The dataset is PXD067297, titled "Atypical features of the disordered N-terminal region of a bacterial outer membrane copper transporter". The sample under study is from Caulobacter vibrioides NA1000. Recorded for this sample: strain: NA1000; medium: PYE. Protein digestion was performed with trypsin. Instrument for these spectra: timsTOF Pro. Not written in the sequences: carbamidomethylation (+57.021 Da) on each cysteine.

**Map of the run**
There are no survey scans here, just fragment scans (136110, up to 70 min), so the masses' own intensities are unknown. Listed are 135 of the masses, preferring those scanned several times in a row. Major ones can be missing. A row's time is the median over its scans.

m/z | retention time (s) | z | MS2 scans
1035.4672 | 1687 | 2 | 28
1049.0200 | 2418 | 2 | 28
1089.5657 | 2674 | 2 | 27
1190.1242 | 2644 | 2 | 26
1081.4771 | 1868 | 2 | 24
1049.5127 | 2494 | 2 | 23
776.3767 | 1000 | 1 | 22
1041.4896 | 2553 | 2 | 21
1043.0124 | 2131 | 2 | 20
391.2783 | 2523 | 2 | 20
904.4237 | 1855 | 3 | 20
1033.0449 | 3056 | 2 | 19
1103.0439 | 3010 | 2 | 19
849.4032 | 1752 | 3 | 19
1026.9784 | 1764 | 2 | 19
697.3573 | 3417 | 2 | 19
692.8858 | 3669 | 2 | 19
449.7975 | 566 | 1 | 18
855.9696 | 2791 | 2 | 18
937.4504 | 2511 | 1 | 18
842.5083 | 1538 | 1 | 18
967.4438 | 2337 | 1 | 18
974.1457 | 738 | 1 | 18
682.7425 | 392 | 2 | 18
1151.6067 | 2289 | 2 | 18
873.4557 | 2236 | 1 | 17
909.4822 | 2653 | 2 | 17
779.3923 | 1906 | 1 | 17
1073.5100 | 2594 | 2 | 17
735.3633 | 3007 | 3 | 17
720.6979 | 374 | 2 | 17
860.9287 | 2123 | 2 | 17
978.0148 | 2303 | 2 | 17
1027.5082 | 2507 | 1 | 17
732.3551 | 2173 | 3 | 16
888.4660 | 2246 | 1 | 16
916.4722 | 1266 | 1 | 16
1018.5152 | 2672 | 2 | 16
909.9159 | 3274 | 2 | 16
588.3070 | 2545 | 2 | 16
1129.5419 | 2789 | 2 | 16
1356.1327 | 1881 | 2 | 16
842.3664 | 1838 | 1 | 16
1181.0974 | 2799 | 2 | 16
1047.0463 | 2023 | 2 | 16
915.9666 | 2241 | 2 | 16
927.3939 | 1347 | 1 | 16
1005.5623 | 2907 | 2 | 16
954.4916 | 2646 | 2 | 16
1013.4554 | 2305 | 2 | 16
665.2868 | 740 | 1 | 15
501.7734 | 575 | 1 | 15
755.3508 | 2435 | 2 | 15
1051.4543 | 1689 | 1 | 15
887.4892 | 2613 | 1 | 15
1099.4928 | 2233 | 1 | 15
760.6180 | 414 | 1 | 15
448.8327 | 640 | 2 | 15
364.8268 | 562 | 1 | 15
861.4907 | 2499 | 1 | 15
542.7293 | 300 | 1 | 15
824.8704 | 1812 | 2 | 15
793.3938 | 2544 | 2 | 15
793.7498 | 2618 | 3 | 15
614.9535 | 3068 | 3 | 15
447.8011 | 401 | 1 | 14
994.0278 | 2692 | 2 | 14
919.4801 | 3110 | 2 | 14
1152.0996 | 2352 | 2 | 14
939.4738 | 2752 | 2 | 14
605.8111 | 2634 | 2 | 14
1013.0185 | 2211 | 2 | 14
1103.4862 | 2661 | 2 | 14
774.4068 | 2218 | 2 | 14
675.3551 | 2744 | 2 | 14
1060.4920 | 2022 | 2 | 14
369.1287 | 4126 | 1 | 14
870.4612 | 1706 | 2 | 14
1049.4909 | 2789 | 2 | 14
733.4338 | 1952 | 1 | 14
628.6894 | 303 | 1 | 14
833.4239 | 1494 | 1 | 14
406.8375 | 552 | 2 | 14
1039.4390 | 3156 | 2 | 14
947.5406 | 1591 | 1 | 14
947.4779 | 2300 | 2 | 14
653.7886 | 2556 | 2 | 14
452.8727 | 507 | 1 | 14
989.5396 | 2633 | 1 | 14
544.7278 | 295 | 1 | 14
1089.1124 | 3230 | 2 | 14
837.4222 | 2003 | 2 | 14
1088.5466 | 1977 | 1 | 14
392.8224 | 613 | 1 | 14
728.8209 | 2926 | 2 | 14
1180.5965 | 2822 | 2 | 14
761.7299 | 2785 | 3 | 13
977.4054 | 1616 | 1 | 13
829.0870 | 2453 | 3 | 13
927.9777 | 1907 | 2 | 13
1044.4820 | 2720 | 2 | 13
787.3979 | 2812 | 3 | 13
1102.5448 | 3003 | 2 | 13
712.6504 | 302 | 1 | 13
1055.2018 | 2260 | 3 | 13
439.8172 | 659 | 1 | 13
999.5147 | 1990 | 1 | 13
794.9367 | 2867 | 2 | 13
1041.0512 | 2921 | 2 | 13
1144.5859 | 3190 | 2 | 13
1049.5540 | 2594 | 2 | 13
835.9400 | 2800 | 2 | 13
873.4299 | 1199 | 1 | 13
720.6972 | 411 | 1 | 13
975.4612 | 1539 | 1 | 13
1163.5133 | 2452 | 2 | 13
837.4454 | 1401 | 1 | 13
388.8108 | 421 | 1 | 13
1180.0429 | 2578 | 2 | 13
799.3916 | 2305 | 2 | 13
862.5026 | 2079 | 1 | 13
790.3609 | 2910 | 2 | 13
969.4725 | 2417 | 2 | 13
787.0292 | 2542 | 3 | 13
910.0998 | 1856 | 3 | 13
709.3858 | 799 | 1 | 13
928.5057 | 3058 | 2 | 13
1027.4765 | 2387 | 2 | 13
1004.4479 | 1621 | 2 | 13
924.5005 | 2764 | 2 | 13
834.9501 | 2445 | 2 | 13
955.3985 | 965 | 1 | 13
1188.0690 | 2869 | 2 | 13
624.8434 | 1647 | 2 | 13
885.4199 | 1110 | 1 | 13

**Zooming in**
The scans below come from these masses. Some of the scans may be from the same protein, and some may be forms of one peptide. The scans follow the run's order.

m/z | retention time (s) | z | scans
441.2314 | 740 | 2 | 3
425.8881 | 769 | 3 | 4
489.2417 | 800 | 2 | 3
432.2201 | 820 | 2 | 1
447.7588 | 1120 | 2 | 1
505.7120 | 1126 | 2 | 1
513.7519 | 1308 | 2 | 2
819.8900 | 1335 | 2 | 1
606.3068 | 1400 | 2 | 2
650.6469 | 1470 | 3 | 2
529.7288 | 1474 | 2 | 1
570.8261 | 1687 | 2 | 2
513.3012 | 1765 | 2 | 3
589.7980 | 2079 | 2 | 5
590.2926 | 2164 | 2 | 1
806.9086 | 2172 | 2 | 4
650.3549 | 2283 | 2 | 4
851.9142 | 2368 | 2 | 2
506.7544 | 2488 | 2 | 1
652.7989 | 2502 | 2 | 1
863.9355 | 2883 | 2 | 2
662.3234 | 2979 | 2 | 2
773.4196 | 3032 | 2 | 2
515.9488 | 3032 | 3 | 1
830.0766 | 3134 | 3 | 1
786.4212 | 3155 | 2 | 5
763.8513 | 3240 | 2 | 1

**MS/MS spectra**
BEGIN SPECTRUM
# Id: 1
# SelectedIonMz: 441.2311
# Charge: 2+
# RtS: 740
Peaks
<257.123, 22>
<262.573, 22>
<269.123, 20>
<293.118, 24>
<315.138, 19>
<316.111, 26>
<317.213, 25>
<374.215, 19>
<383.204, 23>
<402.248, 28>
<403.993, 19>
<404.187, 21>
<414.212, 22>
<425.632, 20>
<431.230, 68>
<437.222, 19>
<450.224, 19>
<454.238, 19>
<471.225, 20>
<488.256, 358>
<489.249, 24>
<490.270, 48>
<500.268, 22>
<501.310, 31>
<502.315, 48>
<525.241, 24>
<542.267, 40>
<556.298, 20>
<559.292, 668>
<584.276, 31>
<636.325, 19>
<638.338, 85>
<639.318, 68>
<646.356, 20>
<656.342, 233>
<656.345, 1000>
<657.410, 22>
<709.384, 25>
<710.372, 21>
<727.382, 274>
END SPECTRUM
ID: GPAPAGGGAAR
Estimated probability: 0.99
Also possible: -
Protein: Cold shock protein (cspC, D9HP82)
Peak identities: y4+ = 374.215 | y5+ = 431.230 | y6+ = 488.256 | y7+ = 559.292 | y8+ = 656.345 | y9+ = 727.382 | y5-NH3+ = 414.212 | y6-NH3+ = 471.225 | y7-NH3+ = 542.267 | y8-NH3+ = 639.318 | internal-GGAA = 257.123

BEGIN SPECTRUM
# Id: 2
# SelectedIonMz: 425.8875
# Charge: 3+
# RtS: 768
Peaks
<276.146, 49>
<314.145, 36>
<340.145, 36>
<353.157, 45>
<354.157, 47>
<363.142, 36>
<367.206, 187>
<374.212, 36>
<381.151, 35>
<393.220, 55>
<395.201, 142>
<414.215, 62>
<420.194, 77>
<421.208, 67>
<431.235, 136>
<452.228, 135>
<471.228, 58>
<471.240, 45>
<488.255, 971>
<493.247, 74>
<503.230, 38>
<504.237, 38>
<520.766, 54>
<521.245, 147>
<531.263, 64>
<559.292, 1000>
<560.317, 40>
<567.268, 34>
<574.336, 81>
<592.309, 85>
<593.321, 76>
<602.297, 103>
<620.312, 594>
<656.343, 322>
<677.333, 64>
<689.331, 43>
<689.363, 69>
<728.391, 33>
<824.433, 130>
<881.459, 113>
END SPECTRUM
Compared with scan 1, the neutral mass is about 394.19 Da heavier. The peaks in common include scan 1's y4+, y5+, y6+, y7+ and y8+.
ID: VTGHGPAPAGGGAAR
Estimated probability: 0.99
Also possible: -
Protein: Cold shock protein (cspC, D9HP82)
Peak identities: y4+ = 374.212 | y5+ = 431.235 | y6+ = 488.255 | y7+ = 559.292 | y8+ = 656.343 | y10+ = 824.433 | y11+ = 881.459 | b4+ = 395.201 | b5+ = 452.228 | b7+ = 620.312 | y6-NH3+ = 471.228 | b6-H2O+ = 531.263 | b7-H2O+ = 602.297 | a4+ = 367.206 | internal-TGHG = 353.157

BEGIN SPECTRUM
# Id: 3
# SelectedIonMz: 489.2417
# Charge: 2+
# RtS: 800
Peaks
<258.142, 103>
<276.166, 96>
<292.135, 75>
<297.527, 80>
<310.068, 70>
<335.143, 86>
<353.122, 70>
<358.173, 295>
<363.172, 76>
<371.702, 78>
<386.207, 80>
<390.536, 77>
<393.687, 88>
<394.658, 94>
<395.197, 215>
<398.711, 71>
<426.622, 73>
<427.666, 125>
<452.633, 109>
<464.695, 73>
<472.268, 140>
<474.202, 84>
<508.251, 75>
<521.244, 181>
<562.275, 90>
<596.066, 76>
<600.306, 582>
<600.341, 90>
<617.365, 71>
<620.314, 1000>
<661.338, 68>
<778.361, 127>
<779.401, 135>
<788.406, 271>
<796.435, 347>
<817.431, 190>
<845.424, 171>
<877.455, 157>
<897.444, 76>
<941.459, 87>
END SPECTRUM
Compared with scan 2, this peptide measures about 298.17 Da lighter. The peaks in common include that scan's b4+ and b7+. Moved by the same mass: scan 2's y8+ to 358.173 (y5+ here).
ID: VTGHGPAPAGGG
Estimated probability: 0.75
Also possible: -
Protein: Cold shock protein (cspC, D9HP82), if the peptide is right
Peak identities: y5+ = 358.173 | b3+ = 258.142 | b4+ = 395.197 | b7+ = 620.314 | b9+ = 788.406 | b10+ = 845.424 | a10+ = 817.431

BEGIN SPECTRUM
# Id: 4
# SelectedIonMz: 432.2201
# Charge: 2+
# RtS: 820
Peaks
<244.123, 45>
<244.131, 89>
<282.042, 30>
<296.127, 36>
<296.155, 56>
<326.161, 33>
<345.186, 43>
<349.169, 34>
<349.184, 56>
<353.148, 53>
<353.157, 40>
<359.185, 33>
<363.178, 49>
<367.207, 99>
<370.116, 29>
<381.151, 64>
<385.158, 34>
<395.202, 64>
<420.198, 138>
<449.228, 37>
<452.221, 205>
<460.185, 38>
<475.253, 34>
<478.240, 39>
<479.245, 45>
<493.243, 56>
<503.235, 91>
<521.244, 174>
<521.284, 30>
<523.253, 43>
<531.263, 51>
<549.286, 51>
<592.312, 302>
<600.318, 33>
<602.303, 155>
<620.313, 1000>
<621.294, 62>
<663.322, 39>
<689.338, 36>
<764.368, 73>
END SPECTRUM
Compared with scan 2, this peptide measures about 412.22 Da lighter. Recurring here: scan 2's b4+, b5+ and b7+. Shifted by that mass: scan 2's y8+ to 244.131 (y3+ here).
ID: VTGHGPAPAG
Estimated probability: 0.99
Also possible: -
Protein: Cold shock protein (cspC, D9HP82)
Peak identities: y3+ = 244.131 | y8+ = 663.322 | y9+ = 764.368 | b4+ = 395.202 | b5+ = 452.221 | b6+ = 549.286 | b7+ = 620.313 | b8++ = 359.185 | b6-H2O+ = 531.263 | b7-H2O+ = 602.303 | a4+ = 367.207 | a6+ = 521.284 | internal-TGHG = 353.157 | internal-HGPA = 363.178

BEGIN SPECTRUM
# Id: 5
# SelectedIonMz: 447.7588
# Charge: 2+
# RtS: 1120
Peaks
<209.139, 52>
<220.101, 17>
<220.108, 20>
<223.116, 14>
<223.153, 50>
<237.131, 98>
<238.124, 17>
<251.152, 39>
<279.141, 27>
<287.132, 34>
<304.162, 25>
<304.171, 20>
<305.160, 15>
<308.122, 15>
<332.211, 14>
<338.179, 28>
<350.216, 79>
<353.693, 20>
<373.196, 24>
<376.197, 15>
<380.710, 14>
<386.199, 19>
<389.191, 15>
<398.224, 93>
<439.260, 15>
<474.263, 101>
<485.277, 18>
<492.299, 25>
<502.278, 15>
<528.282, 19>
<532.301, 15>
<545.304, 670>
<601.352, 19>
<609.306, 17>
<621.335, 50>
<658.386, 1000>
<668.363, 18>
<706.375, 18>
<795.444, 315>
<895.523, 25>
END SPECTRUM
ID: VHIAAVER
Estimated probability: 0.99
Also possible: -
Protein: Cold shock protein (cspC, D9HP82)
Peak identities: y2+ = 304.162 | y4+ = 474.263 | y5+ = 545.304 | y6+ = 658.386 | y7+ = 795.444 | y7++ = 398.224 | b2+ = 237.131 | b3+ = 350.216 | b5+ = 492.299 | y2-NH3+ = 287.132 | y3-NH3+ = 386.199 | y5-NH3+ = 528.282 | b3-H2O+ = 332.211 | a2+ = 209.139 | internal-HI-CO = 223.153 | internal-HI = 251.152

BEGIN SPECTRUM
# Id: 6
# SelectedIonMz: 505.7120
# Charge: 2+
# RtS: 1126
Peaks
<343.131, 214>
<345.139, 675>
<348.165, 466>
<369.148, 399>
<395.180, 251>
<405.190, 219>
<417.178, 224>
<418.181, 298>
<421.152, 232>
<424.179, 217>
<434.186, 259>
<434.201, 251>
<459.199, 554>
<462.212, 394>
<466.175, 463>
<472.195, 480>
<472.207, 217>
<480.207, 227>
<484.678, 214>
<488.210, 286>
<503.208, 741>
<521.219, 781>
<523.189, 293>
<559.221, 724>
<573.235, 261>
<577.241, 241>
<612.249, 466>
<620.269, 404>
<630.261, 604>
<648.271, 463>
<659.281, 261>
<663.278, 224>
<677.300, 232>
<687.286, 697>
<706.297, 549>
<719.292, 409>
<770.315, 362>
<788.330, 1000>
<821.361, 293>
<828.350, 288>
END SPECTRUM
ID: GGGGGGFSAGTGE
Estimated probability: 0.85
Also possible: -
Protein: Cold shock protein (cspC, D9HP82)
Peak identities: y5+ = 434.186 | y6+ = 521.219 | b6+ = 343.131 | b8+ = 577.241 | b9+ = 648.271 | y4-H2O+ = 345.139 | y6-H2O+ = 503.208 | b7-H2O+ = 472.195 | b8-H2O+ = 559.221 | b9-H2O+ = 630.261 | b10-H2O+ = 687.286 | b11-H2O+ = 788.330

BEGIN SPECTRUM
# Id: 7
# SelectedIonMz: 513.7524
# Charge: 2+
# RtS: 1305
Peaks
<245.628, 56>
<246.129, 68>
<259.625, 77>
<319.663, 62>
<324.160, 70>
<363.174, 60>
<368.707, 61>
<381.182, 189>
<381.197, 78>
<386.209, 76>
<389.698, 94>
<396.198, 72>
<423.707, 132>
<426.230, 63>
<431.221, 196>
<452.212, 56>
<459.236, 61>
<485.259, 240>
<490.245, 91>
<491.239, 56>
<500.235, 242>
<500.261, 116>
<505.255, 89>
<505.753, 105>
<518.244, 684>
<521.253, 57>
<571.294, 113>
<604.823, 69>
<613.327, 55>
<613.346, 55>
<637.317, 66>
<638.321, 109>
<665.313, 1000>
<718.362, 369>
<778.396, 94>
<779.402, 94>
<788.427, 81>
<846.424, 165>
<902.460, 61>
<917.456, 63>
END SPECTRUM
ID: HGVSHFITE
Estimated probability: 0.85
Also possible: -
Protein: Succinate dehydrogenase hydrophobic membrane anchor subunit (CCNA_03643, A0A0H3CDM8)
Peak identities: b4+ = 381.182 | b5+ = 518.244 | b5++ = 259.625 | b6+ = 665.313 | b7+ = 778.396 | b7++ = 389.698 | y4-H2O+ = 491.239 | b4-H2O+ = 363.174 | b5-H2O+ = 500.235 | b8-H2O++ = 431.221 | a5+ = 490.245 | a6+ = 637.317 | b7+ 13C = 779.402

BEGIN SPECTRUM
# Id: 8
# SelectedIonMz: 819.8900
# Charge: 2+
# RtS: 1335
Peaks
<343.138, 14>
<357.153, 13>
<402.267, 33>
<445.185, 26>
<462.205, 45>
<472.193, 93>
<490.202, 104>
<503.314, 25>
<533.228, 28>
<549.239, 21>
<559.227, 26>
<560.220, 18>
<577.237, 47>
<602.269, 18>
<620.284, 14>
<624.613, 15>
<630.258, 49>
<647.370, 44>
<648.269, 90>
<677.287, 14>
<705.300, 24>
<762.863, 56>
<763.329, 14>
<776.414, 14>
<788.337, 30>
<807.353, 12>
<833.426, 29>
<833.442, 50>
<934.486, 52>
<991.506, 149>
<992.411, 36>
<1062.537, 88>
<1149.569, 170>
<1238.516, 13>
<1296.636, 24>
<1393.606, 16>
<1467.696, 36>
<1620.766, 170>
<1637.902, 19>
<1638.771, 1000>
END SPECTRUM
Compared with scan 6, the neutral mass is about 628.36 Da heavier. The peaks in common include scan 6's b6+, b8+ and b9+. Moved by the same mass: that scan's y5+ to 1062.537 (y12+ here), y6+ to 1149.569 (y13+ here).
ID: GGGGGGFSAGTGESGTGVVK
Estimated probability: 0.99
Also possible: -
Protein: Cold shock protein (cspC, D9HP82)
Peak identities: y4+ = 402.267 | y5+ = 503.314 | y7+ = 647.370 | y8+ = 776.414 | y9+ = 833.442 | y10+ = 934.486 | y11+ = 991.506 | y12+ = 1062.537 | y13+ = 1149.569 | y14+ = 1296.636 | y17+ = 1467.696 | y18++ = 762.863 | b6+ = 343.138 | b7+ = 490.202 | b8+ = 577.237 | b9+ = 648.269 | b10+ = 705.300 | b13+ = 992.411 | b18+ = 1393.606 | b7-H2O+ = 472.193 | b8-H2O+ = 559.227 | b9-H2O+ = 630.258 | b11-H2O+ = 788.337 | a7+ = 462.205 | a8+ = 549.239 | p+ = 1638.771

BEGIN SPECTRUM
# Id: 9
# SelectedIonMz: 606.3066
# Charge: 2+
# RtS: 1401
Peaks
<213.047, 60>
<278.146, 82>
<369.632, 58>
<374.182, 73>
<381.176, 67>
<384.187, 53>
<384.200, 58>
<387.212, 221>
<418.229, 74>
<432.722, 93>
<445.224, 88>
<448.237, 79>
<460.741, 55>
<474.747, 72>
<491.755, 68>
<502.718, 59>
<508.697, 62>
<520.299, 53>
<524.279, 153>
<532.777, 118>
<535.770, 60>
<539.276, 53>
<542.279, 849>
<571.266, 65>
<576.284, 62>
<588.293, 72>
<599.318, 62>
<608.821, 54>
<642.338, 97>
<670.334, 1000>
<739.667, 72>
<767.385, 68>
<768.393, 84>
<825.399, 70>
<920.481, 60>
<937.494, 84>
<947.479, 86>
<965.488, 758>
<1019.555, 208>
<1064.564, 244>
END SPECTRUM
ID: VMRPGEPPTVE
Estimated probability: 0.99
Also possible: -
Protein: DNA-directed RNA polymerase subunit beta (rpoB, B8GZW7)
Peak identities: y4+ = 445.224 | y5+ = 542.279 | y8+ = 825.399 | b3+ = 387.212 | b6+ = 670.334 | b7+ = 767.385 | b7++ = 384.200 | b8++ = 432.722 | b9+ = 965.488 | b10+ = 1064.564 | b10++ = 532.777 | y5-H2O+ = 524.279 | b9-H2O+ = 947.479 | a6+ = 642.338 | a9+ = 937.494 | internal-PGEP = 381.176

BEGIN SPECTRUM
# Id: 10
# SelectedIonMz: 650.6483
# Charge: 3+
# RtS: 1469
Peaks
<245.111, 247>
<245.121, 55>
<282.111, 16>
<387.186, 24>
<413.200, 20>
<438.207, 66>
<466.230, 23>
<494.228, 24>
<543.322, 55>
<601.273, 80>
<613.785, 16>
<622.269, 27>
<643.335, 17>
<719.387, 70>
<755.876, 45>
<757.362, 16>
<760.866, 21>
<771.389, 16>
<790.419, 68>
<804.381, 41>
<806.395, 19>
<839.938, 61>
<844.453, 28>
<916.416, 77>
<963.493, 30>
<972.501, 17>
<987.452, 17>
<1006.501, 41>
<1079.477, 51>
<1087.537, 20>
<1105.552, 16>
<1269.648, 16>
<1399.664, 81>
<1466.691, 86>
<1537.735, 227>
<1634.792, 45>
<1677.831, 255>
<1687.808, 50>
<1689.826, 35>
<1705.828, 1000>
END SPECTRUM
ID: HGSGVYVTDAPRPEAPAPE
Estimated probability: 0.99
Also possible: -
Protein: GntR-family transcriptional regulator (CCNA_01037, A0A0H3C702)
Peak identities: y2+ = 245.111 | y4+ = 413.200 | y9+ = 963.493 | y15++ = 806.395 | b5+ = 438.207 | b6+ = 601.273 | b9+ = 916.416 | b10+ = 987.452 | b10++ = 494.228 | b14+ = 1466.691 | b15+ = 1537.735 | b16+ = 1634.792 | b17+ = 1705.828 | y5-H2O+ = 466.230 | b15-NH3++ = 760.866 | b17-H2O+ = 1687.808 | a17+ = 1677.831 | internal-VTDA = 387.186

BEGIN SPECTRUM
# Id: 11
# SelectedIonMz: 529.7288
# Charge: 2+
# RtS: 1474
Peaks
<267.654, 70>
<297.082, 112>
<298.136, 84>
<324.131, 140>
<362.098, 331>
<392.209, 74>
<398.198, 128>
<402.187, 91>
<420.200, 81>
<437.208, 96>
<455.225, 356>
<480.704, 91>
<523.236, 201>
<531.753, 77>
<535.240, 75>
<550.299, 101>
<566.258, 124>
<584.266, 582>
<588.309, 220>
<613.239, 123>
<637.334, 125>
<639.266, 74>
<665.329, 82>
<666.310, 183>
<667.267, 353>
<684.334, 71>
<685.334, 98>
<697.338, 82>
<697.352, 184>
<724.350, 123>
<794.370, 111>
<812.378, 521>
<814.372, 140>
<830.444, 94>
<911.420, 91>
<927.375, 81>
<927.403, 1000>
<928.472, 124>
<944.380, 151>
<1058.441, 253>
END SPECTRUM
ID: MDDIEGHLE
Estimated probability: 0.99
Also possible: -
Protein: DNA-directed RNA polymerase subunit beta (rpoB, B8GZW7)
Peak identities: y3+ = 398.198 | y4+ = 455.225 | y5+ = 584.266 | y6+ = 697.352 | y7+ = 812.378 | y8+ = 927.403 | b3+ = 362.098 | y4-H2O+ = 437.208 | y5-H2O+ = 566.258 | y7-H2O+ = 794.370 | p+ = 1058.441 | internal-EGH = 324.131

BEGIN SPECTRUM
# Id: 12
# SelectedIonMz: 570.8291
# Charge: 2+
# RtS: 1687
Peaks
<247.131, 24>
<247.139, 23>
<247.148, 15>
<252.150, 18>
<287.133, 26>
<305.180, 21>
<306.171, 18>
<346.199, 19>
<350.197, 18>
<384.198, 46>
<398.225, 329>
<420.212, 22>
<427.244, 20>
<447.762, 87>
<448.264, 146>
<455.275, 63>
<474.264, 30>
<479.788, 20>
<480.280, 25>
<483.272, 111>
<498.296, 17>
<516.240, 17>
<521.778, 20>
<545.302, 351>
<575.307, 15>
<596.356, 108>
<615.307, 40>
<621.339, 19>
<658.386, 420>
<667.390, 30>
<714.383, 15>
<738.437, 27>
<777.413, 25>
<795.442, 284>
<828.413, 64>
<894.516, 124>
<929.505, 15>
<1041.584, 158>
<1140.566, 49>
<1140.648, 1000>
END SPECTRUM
Against scan 5, the neutral mass is about 246.14 Da heavier. Recurring here: scan 5's y4+, y5+, y6+, y7+ and y7++. Moved by the same mass: that scan's b2+ to 483.272 (b4+ here), b3+ to 596.356 (b5+ here), b5+ to 738.437 (b7+ here).
ID: VFVHIAAVER
Estimated probability: 0.99
Also possible: -
Protein: Cold shock protein (cspC, D9HP82)
Peak identities: y4+ = 474.264 | y5+ = 545.302 | y6+ = 658.386 | y7+ = 795.442 | y7++ = 398.225 | y8+ = 894.516 | y8++ = 447.762 | y9+ = 1041.584 | b2+ = 247.148 | b4+ = 483.272 | b5+ = 596.356 | b6+ = 667.390 | b7+ = 738.437 | y2-NH3+ = 287.133 | a4+ = 455.275 | p+ = 1140.648

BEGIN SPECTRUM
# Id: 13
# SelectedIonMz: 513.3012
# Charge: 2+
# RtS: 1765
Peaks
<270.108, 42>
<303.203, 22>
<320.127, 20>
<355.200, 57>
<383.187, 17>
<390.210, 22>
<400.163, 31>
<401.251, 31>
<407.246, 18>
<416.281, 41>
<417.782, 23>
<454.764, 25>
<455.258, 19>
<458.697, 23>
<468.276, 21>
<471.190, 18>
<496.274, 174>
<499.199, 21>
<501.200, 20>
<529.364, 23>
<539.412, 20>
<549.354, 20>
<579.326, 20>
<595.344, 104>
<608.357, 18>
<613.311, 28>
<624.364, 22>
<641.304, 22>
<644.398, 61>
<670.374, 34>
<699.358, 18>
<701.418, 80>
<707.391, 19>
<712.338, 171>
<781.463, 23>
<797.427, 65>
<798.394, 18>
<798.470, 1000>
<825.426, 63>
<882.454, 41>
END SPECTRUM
ID: VQPGDILVGK
Estimated probability: 0.99
Also possible: -
Protein: DNA-directed RNA polymerase subunit beta (rpoB, B8GZW7)
Peak identities: y3+ = 303.203 | y4+ = 416.281 | y5+ = 529.364 | y6+ = 644.398 | y7+ = 701.418 | y8+ = 798.470 | y9-H2O++ = 454.764 | y9-NH3++ = 455.258 | internal-PGD = 270.108 | internal-PGDIL = 496.274 | internal-PGDILV = 595.344

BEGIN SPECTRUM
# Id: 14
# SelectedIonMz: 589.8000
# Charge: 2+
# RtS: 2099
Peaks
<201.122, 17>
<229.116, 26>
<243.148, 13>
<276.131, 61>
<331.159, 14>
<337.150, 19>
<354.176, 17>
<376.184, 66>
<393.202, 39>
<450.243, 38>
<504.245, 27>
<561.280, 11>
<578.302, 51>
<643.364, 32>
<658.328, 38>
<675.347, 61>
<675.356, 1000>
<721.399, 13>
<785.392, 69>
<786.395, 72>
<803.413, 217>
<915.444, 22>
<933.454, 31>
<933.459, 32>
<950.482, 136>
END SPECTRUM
ID: DLFQPQQFR
Estimated probability: 0.99
Also possible: -
Protein: Succinate dehydrogenase hydrophobic membrane anchor subunit (CCNA_03643, A0A0H3CDM8)
Peak identities: y3+ = 450.243 | y4+ = 578.302 | y5+ = 675.356 | y6+ = 803.413 | y7+ = 950.482 | b2+ = 229.116 | b3+ = 376.184 | b4+ = 504.245 | y4-NH3+ = 561.280 | y5-NH3+ = 658.328 | y6-NH3+ = 786.395 | y7-NH3+ = 933.459 | a2+ = 201.122 | internal-FQ = 276.131 | internal-QPQ = 354.176

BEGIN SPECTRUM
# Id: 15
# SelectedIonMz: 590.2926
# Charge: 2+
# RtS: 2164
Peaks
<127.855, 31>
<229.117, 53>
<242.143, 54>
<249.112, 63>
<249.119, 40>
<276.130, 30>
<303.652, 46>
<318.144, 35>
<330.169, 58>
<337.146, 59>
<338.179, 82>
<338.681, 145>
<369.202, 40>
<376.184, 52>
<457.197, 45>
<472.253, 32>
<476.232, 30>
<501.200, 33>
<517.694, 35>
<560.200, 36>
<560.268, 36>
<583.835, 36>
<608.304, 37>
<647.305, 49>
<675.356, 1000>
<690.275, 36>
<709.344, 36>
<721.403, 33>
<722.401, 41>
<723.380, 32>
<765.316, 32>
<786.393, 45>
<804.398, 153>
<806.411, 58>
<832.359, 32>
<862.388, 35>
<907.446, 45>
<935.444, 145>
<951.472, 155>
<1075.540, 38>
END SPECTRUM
Relative to scan 14, the neutral mass is about 0.99 Da heavier. The peaks in common include that scan's b2+, b3+ and y5+. Shifted by that mass: scan 14's y6+ to 804.398, y7+ to 951.472.
ID: DLFQ(deam)PQQFR
Estimated probability: 0.50
Also possible: -
Protein: Succinate dehydrogenase hydrophobic membrane anchor subunit (CCNA_03643, A0A0H3CDM8), if the peptide is right
Peak identities: y5+ = 675.356 | y5++ = 338.179 | y6+ = 804.398 | y7+ = 951.472 | y7++ = 476.232 | b2+ = 229.117 | b3+ = 376.184

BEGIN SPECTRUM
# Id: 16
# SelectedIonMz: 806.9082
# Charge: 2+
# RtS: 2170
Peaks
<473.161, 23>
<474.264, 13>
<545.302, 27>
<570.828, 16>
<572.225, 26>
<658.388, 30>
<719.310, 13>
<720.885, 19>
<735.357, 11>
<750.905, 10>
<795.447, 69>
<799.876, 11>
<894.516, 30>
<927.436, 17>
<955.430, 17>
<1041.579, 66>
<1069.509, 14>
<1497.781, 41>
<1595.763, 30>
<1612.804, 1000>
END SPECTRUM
Relative to scan 12, the neutral mass is about 472.16 Da heavier. Shared peaks include scan 12's y4+, y5+, y6+, y7+, y8+ and y9+. Shifted by that mass: scan 12's b2+ to 719.310 (b7+ here), b4+ to 955.430 (b9+ here).
ID: DGGQDVFVHIAAVER
Estimated probability: 0.99
Also possible: -
Protein: Cold shock protein (cspC, D9HP82)
Peak identities: y4+ = 474.264 | y5+ = 545.302 | y6+ = 658.388 | y7+ = 795.447 | y8+ = 894.516 | y9+ = 1041.579 | y10++ = 570.828 | y13++ = 720.885 | y14+ = 1497.781 | b5+ = 473.161 | b6+ = 572.225 | b7+ = 719.310 | b9+ = 955.430 | a9+ = 927.436 | p+ = 1612.804

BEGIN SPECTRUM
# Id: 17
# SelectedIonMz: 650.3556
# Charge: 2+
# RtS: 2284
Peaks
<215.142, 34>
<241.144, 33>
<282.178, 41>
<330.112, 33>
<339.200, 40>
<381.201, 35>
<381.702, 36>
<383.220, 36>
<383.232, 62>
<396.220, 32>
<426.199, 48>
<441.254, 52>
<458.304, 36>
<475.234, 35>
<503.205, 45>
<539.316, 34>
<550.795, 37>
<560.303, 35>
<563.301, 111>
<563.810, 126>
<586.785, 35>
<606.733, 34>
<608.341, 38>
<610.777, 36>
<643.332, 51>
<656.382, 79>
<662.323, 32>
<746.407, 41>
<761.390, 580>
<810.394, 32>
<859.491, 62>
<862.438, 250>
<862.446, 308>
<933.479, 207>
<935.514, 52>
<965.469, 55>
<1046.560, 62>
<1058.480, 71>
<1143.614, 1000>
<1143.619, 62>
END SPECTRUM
ID: GVPIATPVFDGAR
Estimated probability: 0.90
Also possible: -
Protein: DNA-directed RNA polymerase subunit beta (rpoB, B8GZW7)
Peak identities: y7+ = 761.390 | y7++ = 381.201 | y8+ = 862.438 | y9+ = 933.479 | y10+ = 1046.560 | y11+ = 1143.614 | b6+ = 539.316 | y11-H2O++ = 563.301

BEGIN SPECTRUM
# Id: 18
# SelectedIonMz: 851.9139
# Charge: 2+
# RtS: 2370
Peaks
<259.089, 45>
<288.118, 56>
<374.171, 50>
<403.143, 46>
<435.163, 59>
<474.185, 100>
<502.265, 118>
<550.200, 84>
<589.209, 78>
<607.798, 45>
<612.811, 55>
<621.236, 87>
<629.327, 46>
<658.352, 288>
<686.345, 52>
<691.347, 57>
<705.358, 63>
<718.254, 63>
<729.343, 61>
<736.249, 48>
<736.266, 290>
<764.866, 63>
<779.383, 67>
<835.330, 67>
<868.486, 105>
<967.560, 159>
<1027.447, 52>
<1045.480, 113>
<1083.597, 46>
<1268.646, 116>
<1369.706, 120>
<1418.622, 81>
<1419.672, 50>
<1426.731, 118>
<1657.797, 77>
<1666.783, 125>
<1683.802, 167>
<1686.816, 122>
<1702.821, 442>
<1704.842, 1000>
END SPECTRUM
ID: GVKPEFPLVDADTGEE
Estimated probability: 0.99
Also possible: -
Protein: DNA-directed RNA polymerase subunit beta (rpoB, B8GZW7)
Peak identities: y5+ = 550.200 | y6+ = 621.236 | y7+ = 736.266 | y8+ = 835.330 | y10+ = 1045.480 | y13+ = 1418.622 | b6+ = 658.352 | b8+ = 868.486 | b9+ = 967.560 | b12+ = 1268.646 | b13+ = 1369.706 | b14+ = 1426.731 | y2-H2O+ = 259.089 | y7-H2O+ = 718.254 | y10-H2O+ = 1027.447 | y14-H2O++ = 764.866 | b14-NH3++ = 705.358 | p+ = 1702.821 | internal-ADT = 288.118 | internal-PEF = 374.171 | internal-DADT = 403.143 | internal-KPEF = 502.265

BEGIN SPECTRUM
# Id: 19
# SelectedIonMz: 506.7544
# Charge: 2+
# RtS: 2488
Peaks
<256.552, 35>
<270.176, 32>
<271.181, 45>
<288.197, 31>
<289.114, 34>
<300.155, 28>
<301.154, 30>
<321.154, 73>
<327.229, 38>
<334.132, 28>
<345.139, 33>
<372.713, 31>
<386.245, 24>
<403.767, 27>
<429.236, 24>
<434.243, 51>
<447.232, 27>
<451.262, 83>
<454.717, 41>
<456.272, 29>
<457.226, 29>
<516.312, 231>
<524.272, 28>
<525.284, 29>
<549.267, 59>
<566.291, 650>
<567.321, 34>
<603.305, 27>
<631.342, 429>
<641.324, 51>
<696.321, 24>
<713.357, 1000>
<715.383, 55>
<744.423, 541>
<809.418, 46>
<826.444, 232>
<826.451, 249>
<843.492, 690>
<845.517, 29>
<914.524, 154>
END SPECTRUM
ID: DALFDIYR
Estimated probability: 0.98
Also possible: -
Protein: DNA-directed RNA polymerase subunit beta (rpoB, B8GZW7)
Peak identities: y3+ = 451.262 | y4+ = 566.291 | y5+ = 713.357 | y6+ = 826.444 | b3+ = 300.155 | y2-NH3+ = 321.154 | y3-NH3+ = 434.243 | y4-NH3+ = 549.267 | y6-NH3+ = 809.418

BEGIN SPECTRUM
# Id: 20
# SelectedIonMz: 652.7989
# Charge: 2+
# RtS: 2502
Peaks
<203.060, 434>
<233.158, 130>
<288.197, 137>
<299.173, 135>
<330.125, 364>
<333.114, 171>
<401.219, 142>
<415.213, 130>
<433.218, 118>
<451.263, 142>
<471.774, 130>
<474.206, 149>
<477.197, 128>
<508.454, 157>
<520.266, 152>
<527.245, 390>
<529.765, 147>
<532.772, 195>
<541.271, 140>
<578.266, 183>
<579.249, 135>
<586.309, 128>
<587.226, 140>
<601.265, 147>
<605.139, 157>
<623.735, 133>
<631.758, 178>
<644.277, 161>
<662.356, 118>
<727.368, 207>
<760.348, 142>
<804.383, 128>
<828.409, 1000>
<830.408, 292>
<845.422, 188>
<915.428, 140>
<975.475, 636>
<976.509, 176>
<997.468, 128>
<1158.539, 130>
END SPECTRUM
ID: DDVFTSIHIEE
Estimated probability: 0.99
Also possible: -
Protein: DNA-directed RNA polymerase subunit beta (rpoB, B8GZW7)
Peak identities: y4+ = 527.245 | y6+ = 727.368 | y7+ = 828.409 | y8+ = 975.475 | b3+ = 330.125 | b4+ = 477.197 | b8+ = 915.428 | b7-H2O+ = 760.348 | internal-SIHI = 451.263

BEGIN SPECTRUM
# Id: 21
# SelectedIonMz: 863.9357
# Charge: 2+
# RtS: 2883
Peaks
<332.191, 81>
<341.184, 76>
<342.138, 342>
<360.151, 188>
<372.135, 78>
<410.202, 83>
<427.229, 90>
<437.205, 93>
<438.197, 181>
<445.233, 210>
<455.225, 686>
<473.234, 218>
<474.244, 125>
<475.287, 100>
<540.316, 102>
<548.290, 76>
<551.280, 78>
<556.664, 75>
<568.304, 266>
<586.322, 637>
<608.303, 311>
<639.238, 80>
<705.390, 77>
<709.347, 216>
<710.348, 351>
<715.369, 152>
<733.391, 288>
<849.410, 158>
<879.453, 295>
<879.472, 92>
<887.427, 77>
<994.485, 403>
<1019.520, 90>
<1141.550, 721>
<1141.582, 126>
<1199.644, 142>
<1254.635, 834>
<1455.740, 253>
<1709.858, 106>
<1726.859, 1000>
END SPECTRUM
ID: SGQSILFDGLTGEQFK
Estimated probability: 0.99
Also possible: -
Protein: DNA-directed RNA polymerase subunit beta (rpoB, B8GZW7)
Peak identities: y4+ = 551.280 | y5+ = 608.303 | y6+ = 709.347 | y8+ = 879.453 | y9+ = 994.485 | y10+ = 1141.550 | y11+ = 1254.635 | b4+ = 360.151 | b5+ = 473.234 | b6+ = 586.322 | b7+ = 733.391 | b4-H2O+ = 342.138 | b5-H2O+ = 455.225 | b6-H2O+ = 568.304 | b7-H2O+ = 715.369 | b9-H2O+ = 887.427 | a7+ = 705.390 | p+ = 1726.859

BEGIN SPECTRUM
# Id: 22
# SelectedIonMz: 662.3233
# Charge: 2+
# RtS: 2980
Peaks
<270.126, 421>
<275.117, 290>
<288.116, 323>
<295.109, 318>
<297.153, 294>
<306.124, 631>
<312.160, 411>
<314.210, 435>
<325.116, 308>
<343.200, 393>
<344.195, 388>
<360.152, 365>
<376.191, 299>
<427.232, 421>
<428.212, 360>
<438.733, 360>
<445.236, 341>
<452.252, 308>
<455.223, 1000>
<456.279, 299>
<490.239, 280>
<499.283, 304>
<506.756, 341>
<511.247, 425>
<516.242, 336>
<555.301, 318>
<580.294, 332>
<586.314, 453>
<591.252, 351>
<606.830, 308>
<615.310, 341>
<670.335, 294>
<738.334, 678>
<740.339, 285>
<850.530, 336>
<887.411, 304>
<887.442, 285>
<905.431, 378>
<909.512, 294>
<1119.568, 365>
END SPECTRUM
Compared with scan 21, the neutral mass is about 403.22 Da lighter. Recurring here: scan 21's b4+ and b6+. Shifted by that mass: that scan's y6+ to 306.124 (y3+ here), y9+ to 591.252 (y6+ here), y10+ to 738.334 (y7+ here).
ID: SGQSILFDGLTGE
Estimated probability: 0.99
Also possible: -
Protein: DNA-directed RNA polymerase subunit beta (rpoB, B8GZW7)
Peak identities: y3+ = 306.124 | y6+ = 591.252 | y7+ = 738.334 | b4+ = 360.152 | b6+ = 586.314 | b9+ = 905.431 | b11+ = 1119.568 | y3-H2O+ = 288.116 | b5-H2O+ = 455.223 | b9-H2O+ = 887.411

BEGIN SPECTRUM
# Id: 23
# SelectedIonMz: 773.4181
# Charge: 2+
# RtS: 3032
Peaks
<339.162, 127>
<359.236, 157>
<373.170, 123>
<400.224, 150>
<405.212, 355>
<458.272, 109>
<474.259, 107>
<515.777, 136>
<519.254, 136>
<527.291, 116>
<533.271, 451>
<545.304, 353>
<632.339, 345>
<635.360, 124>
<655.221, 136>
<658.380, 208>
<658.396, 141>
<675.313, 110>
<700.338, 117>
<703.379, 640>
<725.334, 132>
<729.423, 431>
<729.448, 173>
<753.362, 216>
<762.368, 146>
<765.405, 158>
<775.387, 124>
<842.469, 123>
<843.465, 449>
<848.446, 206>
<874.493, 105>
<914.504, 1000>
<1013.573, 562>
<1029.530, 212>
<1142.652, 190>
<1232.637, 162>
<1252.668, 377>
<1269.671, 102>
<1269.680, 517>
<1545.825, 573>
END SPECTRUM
ID: LYQQVANAIADAIR
Estimated probability: 0.99
Also possible: -
Protein: GntR-family transcriptional regulator (CCNA_01037, A0A0H3C702)
Peak identities: y3+ = 359.236 | y4+ = 474.259 | y5+ = 545.304 | y6+ = 658.396 | y7+ = 729.423 | y8+ = 843.465 | y9+ = 914.504 | y10+ = 1013.573 | y12+ = 1269.680 | b3+ = 405.212 | b4+ = 533.271 | b5+ = 632.339 | b6+ = 703.379 | y5-H2O+ = 527.291 | y12-NH3+ = 1252.668 | internal-YQQV = 519.254

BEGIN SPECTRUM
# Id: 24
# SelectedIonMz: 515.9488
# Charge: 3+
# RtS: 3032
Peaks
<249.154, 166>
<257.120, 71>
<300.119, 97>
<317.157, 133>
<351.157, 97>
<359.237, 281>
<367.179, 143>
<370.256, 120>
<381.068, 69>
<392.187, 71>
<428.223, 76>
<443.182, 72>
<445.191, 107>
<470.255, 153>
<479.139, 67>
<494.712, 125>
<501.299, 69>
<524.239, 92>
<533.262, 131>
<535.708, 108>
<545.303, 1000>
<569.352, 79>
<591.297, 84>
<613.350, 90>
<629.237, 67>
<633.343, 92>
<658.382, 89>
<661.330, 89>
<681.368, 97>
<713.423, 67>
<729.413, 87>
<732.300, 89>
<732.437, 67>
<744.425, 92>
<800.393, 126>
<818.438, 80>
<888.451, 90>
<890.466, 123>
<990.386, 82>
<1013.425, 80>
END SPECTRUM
Same neutral mass as scan 23, in a different charge state and at about the same time. Shared peaks include that scan's b4+, y3+, y5+, y6+ and y7+.
ID: LYQQVANAIADAIR
Estimated probability: 0.90
Also possible: -
Protein: GntR-family transcriptional regulator (CCNA_01037, A0A0H3C702)
Peak identities: y3+ = 359.237 | y5+ = 545.303 | y6+ = 658.382 | y7+ = 729.413 | b4+ = 533.262 | b8+ = 888.451 | b7-NH3+ = 800.393 | a2+ = 249.154 | internal-ANA = 257.120

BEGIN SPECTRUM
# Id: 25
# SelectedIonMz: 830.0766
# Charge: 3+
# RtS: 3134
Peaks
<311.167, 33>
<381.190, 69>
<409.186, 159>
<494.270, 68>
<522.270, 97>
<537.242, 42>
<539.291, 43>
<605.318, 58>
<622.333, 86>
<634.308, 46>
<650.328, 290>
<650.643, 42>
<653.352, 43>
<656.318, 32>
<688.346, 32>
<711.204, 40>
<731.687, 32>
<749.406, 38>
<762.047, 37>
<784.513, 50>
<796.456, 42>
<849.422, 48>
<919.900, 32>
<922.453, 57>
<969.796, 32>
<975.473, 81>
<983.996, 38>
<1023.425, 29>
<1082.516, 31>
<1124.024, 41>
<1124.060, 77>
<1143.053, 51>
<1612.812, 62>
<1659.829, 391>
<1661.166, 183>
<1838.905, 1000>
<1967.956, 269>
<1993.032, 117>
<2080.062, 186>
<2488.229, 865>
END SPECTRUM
ID: GFGFIQPEDGGQDVFVHIAAVER
Estimated probability: 0.60
Also possible: -
Protein: Cold shock protein (cspC, D9HP82), if the peptide is right
Peak identities: y14++ = 749.406 | y15+ = 1612.812 | y17+ = 1838.905 | y18++ = 983.996 | y19+ = 2080.062 | y21+++ = 762.047 | b4+ = 409.186 | b5+ = 522.270 | b6+ = 650.328 | y18-NH3++ = 975.473 | a4+ = 381.190 | a6+ = 622.333 | p+ = 2488.229

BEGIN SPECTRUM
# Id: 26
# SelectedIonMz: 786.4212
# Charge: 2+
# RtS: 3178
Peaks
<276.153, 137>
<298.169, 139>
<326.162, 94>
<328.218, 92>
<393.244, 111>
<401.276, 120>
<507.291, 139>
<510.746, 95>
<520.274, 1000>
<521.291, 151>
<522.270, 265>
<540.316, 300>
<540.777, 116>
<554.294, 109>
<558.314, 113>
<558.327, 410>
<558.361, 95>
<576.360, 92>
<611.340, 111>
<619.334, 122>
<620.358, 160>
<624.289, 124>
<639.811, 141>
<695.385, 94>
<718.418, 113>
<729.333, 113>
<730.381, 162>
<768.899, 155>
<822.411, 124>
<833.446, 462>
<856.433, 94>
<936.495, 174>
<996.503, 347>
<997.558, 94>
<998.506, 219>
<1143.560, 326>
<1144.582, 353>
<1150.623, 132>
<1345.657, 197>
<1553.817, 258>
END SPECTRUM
ID: ILTTFYDVVPFEK
Estimated probability: 0.99
Also possible: -
Protein: DNA-directed RNA polymerase subunit beta (rpoB, B8GZW7)
Peak identities: y2+ = 276.153 | y4+ = 520.274 | y5+ = 619.334 | y6+ = 718.418 | y7+ = 833.446 | y8+ = 996.503 | y9+ = 1143.560 | y11+ = 1345.657 | b3+ = 328.218 | b5-H2O+ = 558.327

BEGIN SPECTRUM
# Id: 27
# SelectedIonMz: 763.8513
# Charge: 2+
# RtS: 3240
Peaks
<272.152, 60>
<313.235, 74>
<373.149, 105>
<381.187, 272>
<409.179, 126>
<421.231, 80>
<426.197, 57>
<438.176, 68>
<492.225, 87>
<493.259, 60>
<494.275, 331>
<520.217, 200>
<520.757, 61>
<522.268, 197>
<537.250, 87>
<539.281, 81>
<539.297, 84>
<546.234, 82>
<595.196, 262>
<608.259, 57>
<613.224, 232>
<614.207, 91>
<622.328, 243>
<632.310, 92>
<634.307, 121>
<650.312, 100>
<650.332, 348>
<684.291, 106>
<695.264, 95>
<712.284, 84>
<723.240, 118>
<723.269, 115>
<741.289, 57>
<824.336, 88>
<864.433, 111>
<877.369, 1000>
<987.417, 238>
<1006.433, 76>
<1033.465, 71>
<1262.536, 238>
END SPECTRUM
ID: GFGFIQPDNGGGDVF
Estimated probability: 0.85
Also possible: -
Protein: Cold shock protein (cspC, D9HP82)
Peak identities: y9+ = 877.369 | b4+ = 409.179 | b5+ = 522.268 | b6+ = 650.332 | b10+ = 1033.465 | b13+ = 1262.536 | y10-H2O+ = 987.417 | b6-H2O+ = 632.310 | a4+ = 381.187 | a5+ = 494.275 | a6+ = 622.328

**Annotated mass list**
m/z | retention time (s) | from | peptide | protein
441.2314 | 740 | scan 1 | GPAPAGGGAAR | cspC
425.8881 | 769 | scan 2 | VTGHGPAPAGGGAAR | cspC
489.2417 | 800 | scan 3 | VTGHGPAPAGGG (uncertain) | cspC, if the peptide is right
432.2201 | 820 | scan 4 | VTGHGPAPAG | cspC
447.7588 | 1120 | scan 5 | VHIAAVER | cspC
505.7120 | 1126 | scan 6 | GGGGGGFSAGTGE | cspC
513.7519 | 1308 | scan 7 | HGVSHFITE | Succinate dehydrogenase hydrophobic membrane anchor subunit (A0A0H3CDM8)
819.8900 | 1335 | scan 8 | GGGGGGFSAGTGESGTGVVK | cspC
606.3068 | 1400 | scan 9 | VMRPGEPPTVE | rpoB
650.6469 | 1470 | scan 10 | HGSGVYVTDAPRPEAPAPE | GntR-family transcriptional regulator (A0A0H3C702)
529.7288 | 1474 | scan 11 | MDDIEGHLE | rpoB
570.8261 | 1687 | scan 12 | VFVHIAAVER | cspC
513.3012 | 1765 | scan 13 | VQPGDILVGK | rpoB
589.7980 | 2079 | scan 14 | DLFQPQQFR | Succinate dehydrogenase hydrophobic membrane anchor subunit (A0A0H3CDM8)
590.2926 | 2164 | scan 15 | DLFQ(deam)PQQFR (uncertain) | Succinate dehydrogenase hydrophobic membrane anchor subunit (A0A0H3CDM8), if the peptide is right
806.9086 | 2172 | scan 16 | DGGQDVFVHIAAVER | cspC
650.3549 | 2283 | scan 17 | GVPIATPVFDGAR | rpoB
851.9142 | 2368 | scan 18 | GVKPEFPLVDADTGEE | rpoB
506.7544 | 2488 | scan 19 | DALFDIYR | rpoB
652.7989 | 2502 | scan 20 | DDVFTSIHIEE | rpoB
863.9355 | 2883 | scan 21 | SGQSILFDGLTGEQFK | rpoB
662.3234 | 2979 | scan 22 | SGQSILFDGLTGE | rpoB
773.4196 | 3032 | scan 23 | LYQQVANAIADAIR | GntR-family transcriptional regulator (A0A0H3C702)
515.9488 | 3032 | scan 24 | LYQQVANAIADAIR | GntR-family transcriptional regulator (A0A0H3C702)
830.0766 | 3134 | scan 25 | GFGFIQPEDGGQDVFVHIAAVER (uncertain) | cspC, if the peptide is right
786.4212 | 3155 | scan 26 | ILTTFYDVVPFEK | rpoB
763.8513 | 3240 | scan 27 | GFGFIQPDNGGGDVF | cspC

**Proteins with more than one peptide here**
- Scans 1, 2, 4, 5, 6, 8, 12, 16 and 27: 9 peptides of Cold shock protein (cspC, D9HP82). These scans cover residues 22-36, 68-82, 95-114 and 121-135 of its 176 residues. Scans 3 and 25 may belong here too.
- Scans 7 and 14: 2 peptides of Succinate dehydrogenase hydrophobic membrane anchor subunit (CCNA_03643, A0A0H3CDM8). These scans cover residues 17-25 and 39-47 of its 151 residues. Scan 15 may belong here too.
- Scans 9, 11, 13, 17, 18, 19, 20, 21, 22 and 26: 10 peptides of DNA-directed RNA polymerase subunit beta (rpoB, B8GZW7). These scans cover residues 226-238, 254-269, 369-387, 831-841, 883-892, 1193-1214 and 1221-1236 of its 1356 residues.
- Scans 10, 23 and 24: 2 peptides of GntR-family transcriptional regulator (CCNA_01037, A0A0H3C702). These scans cover residues 11-24 and 68-86 of its 253 residues.